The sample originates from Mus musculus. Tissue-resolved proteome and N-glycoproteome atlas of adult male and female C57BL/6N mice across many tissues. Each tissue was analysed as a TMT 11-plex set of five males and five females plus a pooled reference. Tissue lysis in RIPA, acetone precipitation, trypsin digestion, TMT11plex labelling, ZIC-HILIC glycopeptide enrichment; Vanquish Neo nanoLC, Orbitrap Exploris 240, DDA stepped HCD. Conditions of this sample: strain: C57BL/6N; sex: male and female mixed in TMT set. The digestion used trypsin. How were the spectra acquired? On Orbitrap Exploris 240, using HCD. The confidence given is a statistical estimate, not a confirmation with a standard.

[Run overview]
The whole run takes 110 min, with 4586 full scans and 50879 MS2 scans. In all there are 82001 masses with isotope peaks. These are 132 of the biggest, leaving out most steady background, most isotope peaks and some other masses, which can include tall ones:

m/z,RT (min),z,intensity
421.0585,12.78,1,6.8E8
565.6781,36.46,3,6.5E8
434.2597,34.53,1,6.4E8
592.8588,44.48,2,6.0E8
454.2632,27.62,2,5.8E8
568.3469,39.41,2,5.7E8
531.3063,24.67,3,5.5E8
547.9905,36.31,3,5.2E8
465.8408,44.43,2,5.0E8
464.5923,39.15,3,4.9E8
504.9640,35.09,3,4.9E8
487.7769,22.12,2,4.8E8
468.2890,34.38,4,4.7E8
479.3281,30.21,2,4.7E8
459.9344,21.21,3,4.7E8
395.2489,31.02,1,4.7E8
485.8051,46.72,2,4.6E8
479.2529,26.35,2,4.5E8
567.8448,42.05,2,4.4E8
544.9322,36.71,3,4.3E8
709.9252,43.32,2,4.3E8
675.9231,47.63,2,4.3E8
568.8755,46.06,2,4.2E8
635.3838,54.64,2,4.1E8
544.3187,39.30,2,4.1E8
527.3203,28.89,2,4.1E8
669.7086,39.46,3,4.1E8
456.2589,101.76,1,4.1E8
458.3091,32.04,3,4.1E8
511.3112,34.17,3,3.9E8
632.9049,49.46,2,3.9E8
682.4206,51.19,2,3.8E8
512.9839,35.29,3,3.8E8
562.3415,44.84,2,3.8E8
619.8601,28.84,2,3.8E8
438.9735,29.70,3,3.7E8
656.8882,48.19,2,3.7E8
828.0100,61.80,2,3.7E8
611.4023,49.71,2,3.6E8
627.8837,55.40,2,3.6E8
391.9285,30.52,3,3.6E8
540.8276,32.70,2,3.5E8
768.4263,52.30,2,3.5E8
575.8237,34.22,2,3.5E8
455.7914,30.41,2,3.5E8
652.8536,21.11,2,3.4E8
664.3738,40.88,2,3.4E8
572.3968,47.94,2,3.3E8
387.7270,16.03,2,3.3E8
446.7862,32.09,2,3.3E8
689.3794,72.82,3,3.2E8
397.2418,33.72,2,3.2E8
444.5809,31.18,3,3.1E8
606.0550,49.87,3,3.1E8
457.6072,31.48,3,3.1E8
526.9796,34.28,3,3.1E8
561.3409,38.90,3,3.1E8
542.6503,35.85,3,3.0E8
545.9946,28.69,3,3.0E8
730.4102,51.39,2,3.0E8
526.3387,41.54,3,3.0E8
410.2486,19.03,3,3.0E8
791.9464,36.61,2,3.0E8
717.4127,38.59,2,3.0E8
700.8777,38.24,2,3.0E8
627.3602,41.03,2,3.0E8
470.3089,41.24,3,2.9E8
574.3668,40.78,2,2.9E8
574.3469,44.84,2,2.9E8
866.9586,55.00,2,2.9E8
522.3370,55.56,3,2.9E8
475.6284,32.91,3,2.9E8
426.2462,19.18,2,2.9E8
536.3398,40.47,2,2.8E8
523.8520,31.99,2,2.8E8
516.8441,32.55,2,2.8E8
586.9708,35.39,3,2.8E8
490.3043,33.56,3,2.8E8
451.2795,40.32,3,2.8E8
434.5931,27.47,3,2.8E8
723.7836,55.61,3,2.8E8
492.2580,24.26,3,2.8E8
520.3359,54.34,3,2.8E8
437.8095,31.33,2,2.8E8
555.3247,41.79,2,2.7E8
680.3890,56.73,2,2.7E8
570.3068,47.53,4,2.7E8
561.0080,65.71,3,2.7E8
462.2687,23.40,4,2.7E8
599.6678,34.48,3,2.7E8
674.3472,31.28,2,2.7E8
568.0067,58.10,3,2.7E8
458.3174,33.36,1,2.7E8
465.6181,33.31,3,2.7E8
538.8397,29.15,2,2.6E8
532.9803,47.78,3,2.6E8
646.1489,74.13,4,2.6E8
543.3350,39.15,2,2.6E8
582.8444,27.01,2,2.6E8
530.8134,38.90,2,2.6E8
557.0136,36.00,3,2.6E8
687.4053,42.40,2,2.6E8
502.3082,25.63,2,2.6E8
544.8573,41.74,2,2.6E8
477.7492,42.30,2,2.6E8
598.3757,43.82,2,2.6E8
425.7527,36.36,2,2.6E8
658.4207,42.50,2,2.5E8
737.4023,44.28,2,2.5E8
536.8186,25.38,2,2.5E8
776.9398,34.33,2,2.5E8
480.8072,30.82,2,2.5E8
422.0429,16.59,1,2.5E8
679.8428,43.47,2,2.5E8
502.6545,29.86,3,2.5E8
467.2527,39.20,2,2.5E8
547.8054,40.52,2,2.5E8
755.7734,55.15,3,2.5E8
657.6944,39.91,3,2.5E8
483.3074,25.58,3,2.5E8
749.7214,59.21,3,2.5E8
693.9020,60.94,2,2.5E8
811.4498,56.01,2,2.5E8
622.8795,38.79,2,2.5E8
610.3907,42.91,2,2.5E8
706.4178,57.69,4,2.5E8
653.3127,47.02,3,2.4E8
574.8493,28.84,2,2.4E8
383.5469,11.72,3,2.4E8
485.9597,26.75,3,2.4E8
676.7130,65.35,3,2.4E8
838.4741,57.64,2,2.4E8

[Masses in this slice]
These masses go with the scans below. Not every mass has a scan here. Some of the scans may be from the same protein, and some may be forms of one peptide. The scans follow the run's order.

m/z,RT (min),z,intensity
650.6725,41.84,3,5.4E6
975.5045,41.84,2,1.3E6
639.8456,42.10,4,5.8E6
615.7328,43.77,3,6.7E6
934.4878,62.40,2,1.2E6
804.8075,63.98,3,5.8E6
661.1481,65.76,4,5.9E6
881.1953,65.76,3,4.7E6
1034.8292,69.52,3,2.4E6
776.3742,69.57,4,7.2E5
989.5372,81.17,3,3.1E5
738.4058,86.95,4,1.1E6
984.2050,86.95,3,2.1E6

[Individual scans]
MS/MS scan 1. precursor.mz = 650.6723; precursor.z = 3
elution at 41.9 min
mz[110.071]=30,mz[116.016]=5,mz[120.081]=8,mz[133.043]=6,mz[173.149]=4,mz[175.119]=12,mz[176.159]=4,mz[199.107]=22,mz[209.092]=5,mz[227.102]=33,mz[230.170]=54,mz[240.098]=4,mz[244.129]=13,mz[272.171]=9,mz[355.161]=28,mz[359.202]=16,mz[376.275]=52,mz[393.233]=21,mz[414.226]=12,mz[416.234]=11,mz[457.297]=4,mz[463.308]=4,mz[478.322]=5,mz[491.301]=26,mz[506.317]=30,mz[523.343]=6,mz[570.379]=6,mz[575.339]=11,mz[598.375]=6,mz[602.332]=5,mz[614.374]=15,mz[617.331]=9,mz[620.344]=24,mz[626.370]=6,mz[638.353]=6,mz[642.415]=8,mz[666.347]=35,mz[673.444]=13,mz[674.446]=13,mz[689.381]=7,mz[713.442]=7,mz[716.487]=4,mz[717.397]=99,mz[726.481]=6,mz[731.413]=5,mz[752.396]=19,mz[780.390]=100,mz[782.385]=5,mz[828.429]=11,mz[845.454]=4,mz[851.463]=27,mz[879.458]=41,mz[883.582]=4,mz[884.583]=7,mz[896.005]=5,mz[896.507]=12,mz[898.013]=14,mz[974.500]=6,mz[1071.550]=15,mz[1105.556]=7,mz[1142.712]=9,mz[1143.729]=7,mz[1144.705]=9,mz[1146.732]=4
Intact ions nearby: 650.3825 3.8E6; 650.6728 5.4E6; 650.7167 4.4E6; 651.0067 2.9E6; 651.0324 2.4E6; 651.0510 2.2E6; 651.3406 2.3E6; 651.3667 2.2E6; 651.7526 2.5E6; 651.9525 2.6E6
Putative peptide: [TMT6plex]-YLC[Carbamidomethyl]NVPEQPEDK[TMT6plex]
Conf.: very strong
Source protein: Long-chain fatty acid transport protein 5 (Slc27a5, Q4LDG0)
Fragment assignments:
133.043	imm C(cam)
199.107	internal-PE-CO
209.092	internal-PE-H2O
227.102	internal-PE
230.170	cleaved tag
355.161	internal-PEQ
359.202	y4++
376.275	y1
393.233	b1
414.226	y5-H2O++
478.322	a2
491.301	y2
506.317	b2
602.332	y3-H2O
620.344	y3
638.353	a3
666.347	b3
717.397	y4
752.396	a4
780.390	b4
828.429	y5-NH3
845.454	y5
851.463	a5
879.458	b5
974.500	y6
1071.550	y7
1105.556	b7

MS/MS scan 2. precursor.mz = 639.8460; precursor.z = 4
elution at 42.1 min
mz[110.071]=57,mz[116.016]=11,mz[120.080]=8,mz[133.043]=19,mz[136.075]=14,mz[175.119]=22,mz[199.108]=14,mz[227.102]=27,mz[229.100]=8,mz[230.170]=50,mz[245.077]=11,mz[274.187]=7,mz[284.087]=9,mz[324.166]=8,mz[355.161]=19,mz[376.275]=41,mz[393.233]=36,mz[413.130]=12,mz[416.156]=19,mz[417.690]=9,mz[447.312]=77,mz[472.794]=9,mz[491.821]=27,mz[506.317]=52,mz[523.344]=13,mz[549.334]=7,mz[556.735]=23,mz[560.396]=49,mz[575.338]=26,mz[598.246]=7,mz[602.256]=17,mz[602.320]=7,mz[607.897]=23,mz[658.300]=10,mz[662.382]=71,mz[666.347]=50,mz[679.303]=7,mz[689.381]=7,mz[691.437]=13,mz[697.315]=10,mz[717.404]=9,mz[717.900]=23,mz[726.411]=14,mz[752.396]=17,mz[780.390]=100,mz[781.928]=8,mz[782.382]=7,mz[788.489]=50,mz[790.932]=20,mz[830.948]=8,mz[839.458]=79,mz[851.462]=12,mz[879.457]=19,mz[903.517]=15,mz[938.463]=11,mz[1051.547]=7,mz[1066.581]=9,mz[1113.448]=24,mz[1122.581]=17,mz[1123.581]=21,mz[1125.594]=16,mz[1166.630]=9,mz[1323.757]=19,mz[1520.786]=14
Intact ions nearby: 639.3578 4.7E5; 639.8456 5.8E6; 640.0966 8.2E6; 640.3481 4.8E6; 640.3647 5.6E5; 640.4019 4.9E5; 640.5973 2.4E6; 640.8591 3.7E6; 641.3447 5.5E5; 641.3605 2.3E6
Compared with scan 1, this peptide measures about 606.36 Da heavier. Shared peaks include scan 1's b1, b2, b3, b4 and b5. Shifted by that mass, divided by the ion's charge: scan 1's y4 to 1323.757 (y9 here), y4++ to 662.382 (y9++ here).
Putative peptide: [TMT6plex]-YLC[Carbamidomethyl]NVPEQPEDK[TMT6plex]IHTVR
Conf.: very strong
Source protein: Long-chain fatty acid transport protein 5 (Slc27a5, Q4LDG0)
Fragment assignments:
110.071	imm H
133.043	imm C(cam)
136.075	imm Y
175.119	y1
199.108	internal-PE-CO
227.102	internal-PE
230.170	cleaved tag
245.077	internal-ED
274.187	y2
355.161	internal-PEQ
393.233	b1
491.821	y6++
506.317	b2
549.334	y7++
662.382	y9++
666.347	b3
717.404	y10-H2O++
717.900	y10-NH3++
726.411	y10++
752.396	a4
780.390	b4
781.928	y11-H2O++
790.932	y11++
830.948	y12-NH3++
839.458	y12++
851.462	a5
879.457	b5
1323.757	y9

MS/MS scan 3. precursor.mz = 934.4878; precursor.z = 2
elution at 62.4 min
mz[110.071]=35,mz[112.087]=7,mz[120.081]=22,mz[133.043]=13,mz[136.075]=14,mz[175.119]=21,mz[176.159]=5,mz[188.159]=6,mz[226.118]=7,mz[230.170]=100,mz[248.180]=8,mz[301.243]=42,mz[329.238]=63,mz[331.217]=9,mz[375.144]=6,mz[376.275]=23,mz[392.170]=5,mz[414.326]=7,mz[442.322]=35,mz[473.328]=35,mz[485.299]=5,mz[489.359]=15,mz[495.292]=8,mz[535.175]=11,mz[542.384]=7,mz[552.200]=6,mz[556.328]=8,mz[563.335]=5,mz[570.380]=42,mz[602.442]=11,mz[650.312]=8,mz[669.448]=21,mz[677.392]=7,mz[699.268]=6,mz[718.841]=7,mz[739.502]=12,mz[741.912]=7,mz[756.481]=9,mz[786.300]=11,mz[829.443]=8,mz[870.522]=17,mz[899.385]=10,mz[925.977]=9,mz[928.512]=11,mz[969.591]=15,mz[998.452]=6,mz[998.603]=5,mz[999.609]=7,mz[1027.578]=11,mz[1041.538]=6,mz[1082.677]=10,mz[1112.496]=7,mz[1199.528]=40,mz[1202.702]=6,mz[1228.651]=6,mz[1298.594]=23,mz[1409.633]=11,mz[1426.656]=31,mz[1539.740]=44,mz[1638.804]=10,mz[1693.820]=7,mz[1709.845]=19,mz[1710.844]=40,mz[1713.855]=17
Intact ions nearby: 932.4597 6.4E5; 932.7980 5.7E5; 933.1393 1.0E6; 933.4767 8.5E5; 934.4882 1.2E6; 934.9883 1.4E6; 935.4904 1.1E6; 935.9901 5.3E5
Putative peptide: [TMT6plex]-VIQVSNVLSFC[Carbamidomethyl]GC[Carbamidomethyl]R
Conf.: very strong
Source protein: Long-chain fatty acid transport protein 5 (Slc27a5, Q4LDG0)
Fragment assignments:
112.087	imm R-NH3
120.081	imm F
133.043	imm C(cam)
175.119	y1
230.170	cleaved tag
301.243	a1
329.238	b1
375.144	y3-NH3
392.170	y3
414.326	a2
442.322	b2
535.175	y4-NH3
542.384	a3
552.200	y4
570.380	b3
669.448	b4
699.268	y5
756.481	b5
786.300	y6
870.522	b6
899.385	y7
925.977	p-NH3++
969.591	b7
998.452	y8
1082.677	b8
1112.496	y9
1199.528	y10
1298.594	y11
1409.633	y12-NH3
1426.656	y12
1539.740	y13

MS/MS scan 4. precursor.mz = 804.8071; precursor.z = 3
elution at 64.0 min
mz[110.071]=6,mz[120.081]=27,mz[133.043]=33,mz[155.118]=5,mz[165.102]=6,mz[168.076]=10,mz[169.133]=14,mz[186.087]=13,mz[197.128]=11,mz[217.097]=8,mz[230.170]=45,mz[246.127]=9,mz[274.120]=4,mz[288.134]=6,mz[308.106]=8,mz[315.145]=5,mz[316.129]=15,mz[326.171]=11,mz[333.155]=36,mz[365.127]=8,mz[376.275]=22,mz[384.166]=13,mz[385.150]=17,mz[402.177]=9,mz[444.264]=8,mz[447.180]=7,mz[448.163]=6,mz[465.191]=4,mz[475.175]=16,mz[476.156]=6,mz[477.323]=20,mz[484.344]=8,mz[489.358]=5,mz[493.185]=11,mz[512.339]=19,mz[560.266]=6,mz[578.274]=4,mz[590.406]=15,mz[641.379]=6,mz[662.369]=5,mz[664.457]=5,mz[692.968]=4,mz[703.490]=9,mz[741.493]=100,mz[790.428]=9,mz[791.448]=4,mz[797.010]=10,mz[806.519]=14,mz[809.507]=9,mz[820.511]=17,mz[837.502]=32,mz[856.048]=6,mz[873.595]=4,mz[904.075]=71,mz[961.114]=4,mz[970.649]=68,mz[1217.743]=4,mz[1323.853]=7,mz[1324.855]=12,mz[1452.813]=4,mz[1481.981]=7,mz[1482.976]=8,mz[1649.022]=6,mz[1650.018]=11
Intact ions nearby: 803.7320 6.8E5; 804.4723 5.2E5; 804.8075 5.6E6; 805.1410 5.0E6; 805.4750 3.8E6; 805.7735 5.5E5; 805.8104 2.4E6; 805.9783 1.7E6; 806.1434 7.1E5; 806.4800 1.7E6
Putative peptide: QGFC[Carbamidomethyl]IPVEPGK[TMT6plex]PGLLLTK[TMT6plex]
Conf.: very strong
Source protein: Long-chain fatty acid transport protein 5 (Slc27a5, Q4LDG0)
Fragment assignments:
120.081	imm F
133.043	imm C(cam)
168.076	b2-H2O
169.133	internal-PV-CO
186.087	b2
197.128	internal-PV
230.170	cleaved tag
246.127	internal-C[Carbamidomethyl]I-CO
274.120	internal-C[Carbamidomethyl]I
308.106	internal-FC[Carbamidomethyl]
315.145	b3-H2O
316.129	b3-NH3
326.171	internal-PVE
333.155	b3
365.127	internal-GFC[Carbamidomethyl]
376.275	y1
465.191	a4
475.175	b4-H2O
476.156	b4-NH3
477.323	y2
493.185	b4
512.339	internal-PGK[TMT6plex]
590.406	y3
641.379	internal-EPGK[TMT6plex]
664.457	y8++
692.968	y9++
703.490	y4
741.493	y10++
797.010	y11-H2O++
837.502	internal-PVEPGK[TMT6plex]
873.595	y6
904.075	y13++
970.649	y7
1481.981	y10
1482.976	y10 isotope

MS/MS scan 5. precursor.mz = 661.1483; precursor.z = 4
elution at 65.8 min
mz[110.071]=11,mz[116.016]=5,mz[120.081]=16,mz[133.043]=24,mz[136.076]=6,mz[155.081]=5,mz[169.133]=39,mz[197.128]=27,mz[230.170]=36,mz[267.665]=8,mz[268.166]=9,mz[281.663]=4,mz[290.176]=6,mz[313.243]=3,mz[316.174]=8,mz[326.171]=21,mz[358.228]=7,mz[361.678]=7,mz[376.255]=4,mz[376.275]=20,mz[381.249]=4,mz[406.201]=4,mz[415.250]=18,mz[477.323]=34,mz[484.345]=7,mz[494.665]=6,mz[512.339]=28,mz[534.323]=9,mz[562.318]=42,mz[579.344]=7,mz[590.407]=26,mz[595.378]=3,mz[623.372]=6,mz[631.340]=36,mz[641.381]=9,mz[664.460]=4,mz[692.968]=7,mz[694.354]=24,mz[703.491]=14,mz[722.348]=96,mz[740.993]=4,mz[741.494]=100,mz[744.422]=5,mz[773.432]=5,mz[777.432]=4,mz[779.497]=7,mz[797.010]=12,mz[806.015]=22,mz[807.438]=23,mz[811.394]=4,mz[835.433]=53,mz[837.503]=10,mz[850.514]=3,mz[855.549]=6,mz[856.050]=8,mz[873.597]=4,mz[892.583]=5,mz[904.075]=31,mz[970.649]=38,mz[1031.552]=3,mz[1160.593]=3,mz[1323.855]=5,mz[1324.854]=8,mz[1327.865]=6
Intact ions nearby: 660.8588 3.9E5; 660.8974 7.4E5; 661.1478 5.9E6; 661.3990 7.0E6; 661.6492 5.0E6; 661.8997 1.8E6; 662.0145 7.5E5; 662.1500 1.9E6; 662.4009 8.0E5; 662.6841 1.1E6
Relative to scan 4, this peptide measures about 229.16 Da heavier. Shared peaks include that scan's y3, y4, y6, y7, y8++, y9++, y10++ and y13++. Shifted by that mass: scan 4's b2 to 415.250, b3 to 562.318, b4 to 722.348.
Putative peptide: [TMT6plex]-QGFC[Carbamidomethyl]IPVEPGK[TMT6plex]PGLLLTK[TMT6plex]
Conf.: very strong
Source protein: Long-chain fatty acid transport protein 5 (Slc27a5, Q4LDG0)
Fragment assignments:
120.081	imm F
133.043	imm C(cam)
155.081	internal-PG
169.133	internal-PV-CO
197.128	internal-PV
230.170	cleaved tag
268.166	internal-PGL
326.171	internal-PVE
358.228	b1
376.275	y1
381.249	internal-PGLL
415.250	b2
477.323	y2
494.665	y10+++
512.339	internal-PGK[TMT6plex]
534.323	a3
562.318	b3
590.407	y3
595.378	internal-PGLLLT
641.381	internal-EPGK[TMT6plex]
664.460	y8++
692.968	y9++
694.354	a4
703.491	y4
722.348	b4
741.494	y10++
779.497	internal-PGK[TMT6plex]PGL
797.010	y11-H2O++
806.015	y11++
807.438	a5
835.433	b5
837.503	internal-PVEPGK[TMT6plex]
855.549	y12++
856.050	y12++ isotope
873.597	y6
904.075	y13++
970.649	y7
1031.552	b7
1160.593	b8

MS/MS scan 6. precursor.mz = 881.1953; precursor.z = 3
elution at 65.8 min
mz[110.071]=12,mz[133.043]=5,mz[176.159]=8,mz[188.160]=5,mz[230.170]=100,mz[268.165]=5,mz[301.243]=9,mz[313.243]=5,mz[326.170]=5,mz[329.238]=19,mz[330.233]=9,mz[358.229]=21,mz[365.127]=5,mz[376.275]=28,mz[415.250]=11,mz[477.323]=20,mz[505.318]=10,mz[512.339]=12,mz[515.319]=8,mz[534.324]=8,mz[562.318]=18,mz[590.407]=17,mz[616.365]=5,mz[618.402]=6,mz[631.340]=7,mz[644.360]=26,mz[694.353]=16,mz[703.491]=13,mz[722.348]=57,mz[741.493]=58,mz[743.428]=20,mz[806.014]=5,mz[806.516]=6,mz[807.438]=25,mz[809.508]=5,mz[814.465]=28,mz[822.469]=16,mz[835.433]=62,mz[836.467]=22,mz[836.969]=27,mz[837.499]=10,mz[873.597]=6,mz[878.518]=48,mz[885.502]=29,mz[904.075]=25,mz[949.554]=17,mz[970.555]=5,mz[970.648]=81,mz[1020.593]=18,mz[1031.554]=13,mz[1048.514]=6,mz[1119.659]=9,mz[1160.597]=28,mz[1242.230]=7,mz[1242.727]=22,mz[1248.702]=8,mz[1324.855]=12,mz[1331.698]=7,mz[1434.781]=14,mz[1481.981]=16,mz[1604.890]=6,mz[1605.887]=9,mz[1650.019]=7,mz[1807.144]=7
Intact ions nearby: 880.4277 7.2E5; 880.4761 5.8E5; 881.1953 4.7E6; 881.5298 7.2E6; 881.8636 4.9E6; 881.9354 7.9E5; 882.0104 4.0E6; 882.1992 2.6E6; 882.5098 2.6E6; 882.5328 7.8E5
Same neutral mass as scan 5, in a different charge state and at about the same time. The peaks in common include scan 5's y2, y3, y4, y6, y7, y10++, y11++ and y13++.
Putative peptide: [TMT6plex]-QGFC[Carbamidomethyl]IPVEPGK[TMT6plex]PGLLLTK[TMT6plex]
Conf.: very strong
Source protein: Long-chain fatty acid transport protein 5 (Slc27a5, Q4LDG0)
Fragment assignments:
133.043	imm C(cam)
230.170	cleaved tag
268.165	internal-PGL
326.170	internal-PVE
330.233	a1
358.229	b1
365.127	internal-GFC[Carbamidomethyl]
376.275	y1
415.250	b2
477.323	y2
512.339	internal-PGK[TMT6plex]
534.324	a3
562.318	b3
590.407	y3
694.353	a4
703.491	y4
722.348	b4
741.493	y10++
806.014	y11++
806.516	y11++ isotope
807.438	a5
835.433	b5
836.467	b11++
836.969	b11++ isotope
837.499	internal-PVEPGK[TMT6plex]
873.597	y6
904.075	y13++
970.648	y7
1031.554	b7
1160.597	b8
1481.981	y10
1807.144	y13

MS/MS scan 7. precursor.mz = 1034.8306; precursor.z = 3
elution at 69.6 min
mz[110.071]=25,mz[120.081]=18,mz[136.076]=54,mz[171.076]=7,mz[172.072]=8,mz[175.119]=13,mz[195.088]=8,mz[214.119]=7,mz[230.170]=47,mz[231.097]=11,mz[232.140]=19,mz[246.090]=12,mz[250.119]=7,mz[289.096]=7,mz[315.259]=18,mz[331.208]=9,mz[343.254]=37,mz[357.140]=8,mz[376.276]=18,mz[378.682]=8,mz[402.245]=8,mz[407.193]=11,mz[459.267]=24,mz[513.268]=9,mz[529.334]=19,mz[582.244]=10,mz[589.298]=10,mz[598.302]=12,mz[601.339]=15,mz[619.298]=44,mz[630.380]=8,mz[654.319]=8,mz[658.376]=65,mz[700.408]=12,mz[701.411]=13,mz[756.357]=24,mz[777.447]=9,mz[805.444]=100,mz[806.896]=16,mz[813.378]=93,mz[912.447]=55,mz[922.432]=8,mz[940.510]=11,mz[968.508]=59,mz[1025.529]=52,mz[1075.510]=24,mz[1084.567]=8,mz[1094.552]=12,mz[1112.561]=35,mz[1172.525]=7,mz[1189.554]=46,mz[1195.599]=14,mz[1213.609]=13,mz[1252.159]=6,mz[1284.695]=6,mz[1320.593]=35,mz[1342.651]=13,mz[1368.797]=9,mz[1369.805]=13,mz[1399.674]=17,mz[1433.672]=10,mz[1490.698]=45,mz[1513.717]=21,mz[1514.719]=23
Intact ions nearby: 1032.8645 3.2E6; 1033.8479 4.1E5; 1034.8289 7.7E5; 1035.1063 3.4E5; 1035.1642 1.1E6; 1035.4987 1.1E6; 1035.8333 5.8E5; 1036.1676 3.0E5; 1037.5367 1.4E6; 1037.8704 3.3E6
Putative peptide: [TMT6plex]-IWEFYGSTEGNVGLMNYVGHC[Carbamidomethyl]GAVGR
Conf.: very strong
Source protein: Long-chain fatty acid transport protein 5 (Slc27a5, Q4LDG0)
Fragment assignments:
110.071	imm H
120.081	imm F
136.076	imm Y
172.072	internal-GN
175.119	y1
195.088	internal-GH
214.119	internal-NV
230.170	cleaved tag
231.097	internal-TE
232.140	y2
246.090	internal-MN
289.096	internal-C[Carbamidomethyl]GA
315.259	a1
331.208	y3
343.254	b1
378.682	y7++
402.245	y4
407.193	y8++
459.267	y5
529.334	b2
619.298	y6
630.380	a3
658.376	b3
756.357	y7
777.447	a4
805.444	b4
813.378	y8
912.447	y9
940.510	a5
968.508	b5
1025.529	b6
1075.510	y10
1084.567	a7
1094.552	b7-H2O
1112.561	b7
1172.525	y11-NH3
1189.554	y11
1195.599	b8-H2O
1213.609	b8
1320.593	y12
1342.651	b9
1399.674	b10
1433.672	y13
1490.698	y14
1513.717	b11
1514.719	b11 isotope

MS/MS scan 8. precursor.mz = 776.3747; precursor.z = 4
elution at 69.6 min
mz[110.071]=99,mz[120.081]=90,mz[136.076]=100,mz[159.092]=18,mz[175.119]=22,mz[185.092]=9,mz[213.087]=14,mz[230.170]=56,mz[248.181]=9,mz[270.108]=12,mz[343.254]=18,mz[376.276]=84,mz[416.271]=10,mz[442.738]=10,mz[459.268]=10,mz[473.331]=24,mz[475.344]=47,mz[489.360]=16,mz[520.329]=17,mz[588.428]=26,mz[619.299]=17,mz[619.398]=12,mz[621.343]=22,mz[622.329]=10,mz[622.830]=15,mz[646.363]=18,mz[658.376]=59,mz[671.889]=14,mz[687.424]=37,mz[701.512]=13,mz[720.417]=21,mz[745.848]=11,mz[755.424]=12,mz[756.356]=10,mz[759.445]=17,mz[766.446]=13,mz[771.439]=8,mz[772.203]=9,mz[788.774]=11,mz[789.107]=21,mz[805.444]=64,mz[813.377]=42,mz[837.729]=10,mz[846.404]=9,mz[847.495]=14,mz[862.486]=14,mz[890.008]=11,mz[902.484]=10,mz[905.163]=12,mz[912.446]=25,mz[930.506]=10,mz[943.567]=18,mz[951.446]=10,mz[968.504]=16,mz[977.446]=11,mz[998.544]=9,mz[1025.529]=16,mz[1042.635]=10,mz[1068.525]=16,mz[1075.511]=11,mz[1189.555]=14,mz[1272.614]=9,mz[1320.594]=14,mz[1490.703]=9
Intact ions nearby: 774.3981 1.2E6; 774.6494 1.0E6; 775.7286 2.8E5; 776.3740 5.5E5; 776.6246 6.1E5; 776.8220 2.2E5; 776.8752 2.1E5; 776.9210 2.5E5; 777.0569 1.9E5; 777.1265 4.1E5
Same neutral mass as scan 7, in a different charge state and at about the same time. Recurring here: scan 7's y6, y7, y8, y9, y10, y11, y12 and y14.
Putative peptide: [TMT6plex]-IWEFYGSTEGNVGLMNYVGHC[Carbamidomethyl]GAVGR
Conf.: very strong
Source protein: Long-chain fatty acid transport protein 5 (Slc27a5, Q4LDG0)
Fragment assignments:
110.071	imm H
120.081	imm F
136.076	imm Y
159.092	imm W
175.119	y1
230.170	cleaved tag
343.254	b1
459.268	y5
619.299	y6
658.376	b3
745.848	y14++
756.356	y7
805.444	b4
813.377	y8
912.446	y9
968.504	b5
1025.529	b6
1075.511	y10
1189.555	y11
1320.594	y12
1490.703	y14

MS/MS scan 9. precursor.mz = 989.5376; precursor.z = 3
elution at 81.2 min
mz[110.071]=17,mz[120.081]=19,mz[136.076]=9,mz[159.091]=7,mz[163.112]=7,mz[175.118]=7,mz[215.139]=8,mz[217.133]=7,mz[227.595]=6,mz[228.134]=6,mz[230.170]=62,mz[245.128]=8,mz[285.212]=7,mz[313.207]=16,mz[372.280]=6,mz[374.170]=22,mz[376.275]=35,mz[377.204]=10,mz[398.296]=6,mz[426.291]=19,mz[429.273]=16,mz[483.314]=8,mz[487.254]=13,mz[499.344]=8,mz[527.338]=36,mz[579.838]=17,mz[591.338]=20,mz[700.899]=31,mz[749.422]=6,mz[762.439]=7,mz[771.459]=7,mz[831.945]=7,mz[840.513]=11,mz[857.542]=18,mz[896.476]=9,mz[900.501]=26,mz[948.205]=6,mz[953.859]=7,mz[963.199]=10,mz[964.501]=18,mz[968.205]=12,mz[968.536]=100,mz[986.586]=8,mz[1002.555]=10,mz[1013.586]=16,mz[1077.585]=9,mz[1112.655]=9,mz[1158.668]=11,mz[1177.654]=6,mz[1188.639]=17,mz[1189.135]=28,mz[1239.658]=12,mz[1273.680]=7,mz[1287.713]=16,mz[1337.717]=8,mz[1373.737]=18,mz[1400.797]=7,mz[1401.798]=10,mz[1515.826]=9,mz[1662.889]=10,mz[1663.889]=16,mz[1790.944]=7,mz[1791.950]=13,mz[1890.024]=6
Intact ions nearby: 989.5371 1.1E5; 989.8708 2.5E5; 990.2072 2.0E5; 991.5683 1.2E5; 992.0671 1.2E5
Putative peptide: [TMT6plex]-M[Oxidation]LTPFELVQFDIETAEPLRDK[TMT6plex]
Conf.: very strong
Source protein: Long-chain fatty acid transport protein 5 (Slc27a5, Q4LDG0)
Fragment assignments:
120.081	imm F
230.170	cleaved tag
374.170	internal-PFE
376.275	y1
377.204	b1
426.291	b2-CH4SO
429.273	y5++
487.254	internal-PFEL
527.338	b3-CH4SO
579.838	y8++
591.338	b3
700.899	y10++
771.459	b5-CH4SO
831.945	y12++
840.513	y5-NH3
857.542	y5
900.501	b6-CH4SO
964.501	b6
968.205	p-CH4SO+++
986.586	y6
1013.586	b7-CH4SO
1077.585	b7
1112.655	b8-CH4SO
1158.668	y8
1188.639	y18++
1189.135	y18++ isotope
1287.713	y9
1400.797	y10
1401.798	y10 isotope
1515.826	y11
1662.889	y12
1663.889	y12 isotope
1790.944	y13
1791.950	y13 isotope
1890.024	y14

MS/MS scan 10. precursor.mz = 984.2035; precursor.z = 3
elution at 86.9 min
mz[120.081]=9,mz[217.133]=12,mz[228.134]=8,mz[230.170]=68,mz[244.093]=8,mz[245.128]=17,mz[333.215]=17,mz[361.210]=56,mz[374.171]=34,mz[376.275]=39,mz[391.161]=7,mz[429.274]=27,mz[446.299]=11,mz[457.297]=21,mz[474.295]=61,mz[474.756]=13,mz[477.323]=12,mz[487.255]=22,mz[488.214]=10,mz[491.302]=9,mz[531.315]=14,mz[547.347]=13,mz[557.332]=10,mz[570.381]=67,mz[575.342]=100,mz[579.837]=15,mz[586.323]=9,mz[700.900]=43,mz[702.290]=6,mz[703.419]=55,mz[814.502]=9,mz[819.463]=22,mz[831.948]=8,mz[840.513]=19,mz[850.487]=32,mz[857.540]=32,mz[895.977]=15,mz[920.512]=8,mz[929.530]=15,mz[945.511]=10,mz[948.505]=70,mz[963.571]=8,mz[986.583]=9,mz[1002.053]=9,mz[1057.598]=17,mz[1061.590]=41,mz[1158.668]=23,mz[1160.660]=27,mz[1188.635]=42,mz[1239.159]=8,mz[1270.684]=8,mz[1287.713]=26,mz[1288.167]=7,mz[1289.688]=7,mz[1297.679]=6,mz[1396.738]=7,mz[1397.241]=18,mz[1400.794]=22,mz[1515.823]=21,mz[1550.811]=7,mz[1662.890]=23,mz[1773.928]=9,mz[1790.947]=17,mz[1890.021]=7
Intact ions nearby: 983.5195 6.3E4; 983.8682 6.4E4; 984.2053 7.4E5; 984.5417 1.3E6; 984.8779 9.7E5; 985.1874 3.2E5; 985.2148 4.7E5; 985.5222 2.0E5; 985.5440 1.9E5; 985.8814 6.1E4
Compared with scan 9, the neutral mass is about 16.00 Da lighter. The peaks in common include scan 9's y10, y10++, y11, y12, y12++, y13, y14 and y18++. Shifted by that mass: scan 9's b1 to 361.210, b3 to 575.342, b6 to 948.505, b7 to 1061.590.
Putative peptide: [TMT6plex]-MLTPFELVQFDIETAEPLRDK[TMT6plex]
Conf.: very strong
Source protein: Long-chain fatty acid transport protein 5 (Slc27a5, Q4LDG0)
Fragment assignments:
120.081	imm F
217.133	internal-PF-CO
228.134	internal-VQ
230.170	cleaved tag
245.128	internal-PF
333.215	a1
361.210	b1
374.171	internal-PFE
376.275	y1
391.161	internal-QFD
429.274	y5++
446.299	a2
474.295	b2
487.255	internal-PFEL
491.302	y2
547.347	a3
557.332	b3-H2O
575.342	b3
579.837	y8++
586.323	internal-PFELV
700.900	y10++
819.463	b5
831.948	y12++
840.513	y5-NH3
857.540	y5
895.977	y13++
920.512	a6
945.511	y14++
948.505	b6
986.583	y6
1002.053	y15++
1061.590	b7
1158.668	y8
1160.660	b8
1188.635	y18++
1239.159	y19++
1287.713	y9
1288.167	b20++
1400.794	y10
1515.823	y11
1550.811	b11
1662.890	y12
1773.928	y13-NH3
1790.947	y13
1890.021	y14

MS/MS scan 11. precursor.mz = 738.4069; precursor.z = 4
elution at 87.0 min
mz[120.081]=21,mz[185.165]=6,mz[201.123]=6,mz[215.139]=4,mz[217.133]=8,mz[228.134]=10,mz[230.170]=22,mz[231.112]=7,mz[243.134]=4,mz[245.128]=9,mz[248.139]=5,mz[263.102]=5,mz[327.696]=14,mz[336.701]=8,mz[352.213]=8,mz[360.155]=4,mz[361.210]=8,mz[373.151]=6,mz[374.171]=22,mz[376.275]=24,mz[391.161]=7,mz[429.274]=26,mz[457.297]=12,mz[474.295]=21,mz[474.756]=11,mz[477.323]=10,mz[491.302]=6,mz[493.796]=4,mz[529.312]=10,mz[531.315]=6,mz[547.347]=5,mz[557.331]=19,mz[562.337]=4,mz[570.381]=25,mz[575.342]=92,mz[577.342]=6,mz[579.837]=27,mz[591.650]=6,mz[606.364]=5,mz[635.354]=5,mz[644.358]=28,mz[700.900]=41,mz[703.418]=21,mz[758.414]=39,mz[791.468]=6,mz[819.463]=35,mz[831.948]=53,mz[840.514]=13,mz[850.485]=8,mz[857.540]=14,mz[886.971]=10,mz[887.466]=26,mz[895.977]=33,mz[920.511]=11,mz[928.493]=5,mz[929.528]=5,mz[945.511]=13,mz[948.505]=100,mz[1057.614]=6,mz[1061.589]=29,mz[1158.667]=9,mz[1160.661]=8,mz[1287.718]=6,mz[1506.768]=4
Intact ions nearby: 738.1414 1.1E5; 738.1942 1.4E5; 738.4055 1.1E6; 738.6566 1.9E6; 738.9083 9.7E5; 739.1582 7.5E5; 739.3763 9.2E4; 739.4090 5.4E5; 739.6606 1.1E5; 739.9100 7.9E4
The same neutral mass as scan 10, in a different charge state and at about the same time. Shared peaks include that scan's y5++, y8, y8++, y9, y10++, y12++, y13++ and y14++.
Putative peptide: [TMT6plex]-MLTPFELVQFDIETAEPLRDK[TMT6plex]
Conf.: very strong
Source protein: Long-chain fatty acid transport protein 5 (Slc27a5, Q4LDG0)
Fragment assignments:
120.081	imm F
215.139	internal-LT
217.133	internal-PF-CO
228.134	internal-VQ
230.170	cleaved tag
243.134	internal-EL
245.128	internal-PF
263.102	internal-FD
361.210	b1
374.171	internal-PFE
376.275	y1
391.161	internal-QFD
429.274	y5++
474.295	b2
491.302	y2
493.796	y6++
529.312	y7++
547.347	a3
557.331	b3-H2O
575.342	b3
579.837	y8++
635.354	y9-H2O++
644.358	y9++
700.900	y10++
758.414	y11++
791.468	a5
819.463	b5
831.948	y12++
840.514	y5-NH3
857.540	y5
886.971	y13-H2O++
887.466	y13-NH3++
895.977	y13++
920.511	a6
945.511	y14++
948.505	b6
1057.614	y7
1061.589	b7
1158.667	y8
1160.661	b8
1287.718	y9
Looks chimeric with: [TMT6plex]-NIIPFDQMTIDDLNEIFPETK[TMT6plex] (4+), giving b2 457.297, y2 477.323, b3 570.381, y3 606.364, y4 703.418, y5 850.485, b6 929.528

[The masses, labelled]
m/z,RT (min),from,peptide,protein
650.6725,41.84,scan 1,[TMT6plex]-YLC[Carbamidomethyl]NVPEQPEDK[TMT6plex],Slc27a5
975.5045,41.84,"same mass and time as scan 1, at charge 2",[TMT6plex]-YLC[Carbamidomethyl]NVPEQPEDK[TMT6plex],Slc27a5
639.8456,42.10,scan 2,[TMT6plex]-YLC[Carbamidomethyl]NVPEQPEDK[TMT6plex]IHTVR,Slc27a5
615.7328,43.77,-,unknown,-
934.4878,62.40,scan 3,[TMT6plex]-VIQVSNVLSFC[Carbamidomethyl]GC[Carbamidomethyl]R,Slc27a5
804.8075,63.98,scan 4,QGFC[Carbamidomethyl]IPVEPGK[TMT6plex]PGLLLTK[TMT6plex],Slc27a5
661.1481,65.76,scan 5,[TMT6plex]-QGFC[Carbamidomethyl]IPVEPGK[TMT6plex]PGLLLTK[TMT6plex],Slc27a5
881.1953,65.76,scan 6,[TMT6plex]-QGFC[Carbamidomethyl]IPVEPGK[TMT6plex]PGLLLTK[TMT6plex],Slc27a5
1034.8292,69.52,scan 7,[TMT6plex]-IWEFYGSTEGNVGLMNYVGHC[Carbamidomethyl]GAVGR,Slc27a5
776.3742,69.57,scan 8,[TMT6plex]-IWEFYGSTEGNVGLMNYVGHC[Carbamidomethyl]GAVGR,Slc27a5
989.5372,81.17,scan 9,[TMT6plex]-M[Oxidation]LTPFELVQFDIETAEPLRDK[TMT6plex],Slc27a5
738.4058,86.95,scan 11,[TMT6plex]-MLTPFELVQFDIETAEPLRDK[TMT6plex],Slc27a5
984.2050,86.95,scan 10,[TMT6plex]-MLTPFELVQFDIETAEPLRDK[TMT6plex],Slc27a5

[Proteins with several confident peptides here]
- Scans 1, 2, 3, 4, 5, 6, 7, 8, 9, 10 and 11: 6 peptides of Long-chain fatty acid transport protein 5 (Slc27a5, Q4LDG0). These scans cover residues 311-324, 387-403, 427-452 and 459-497 of its 689 residues.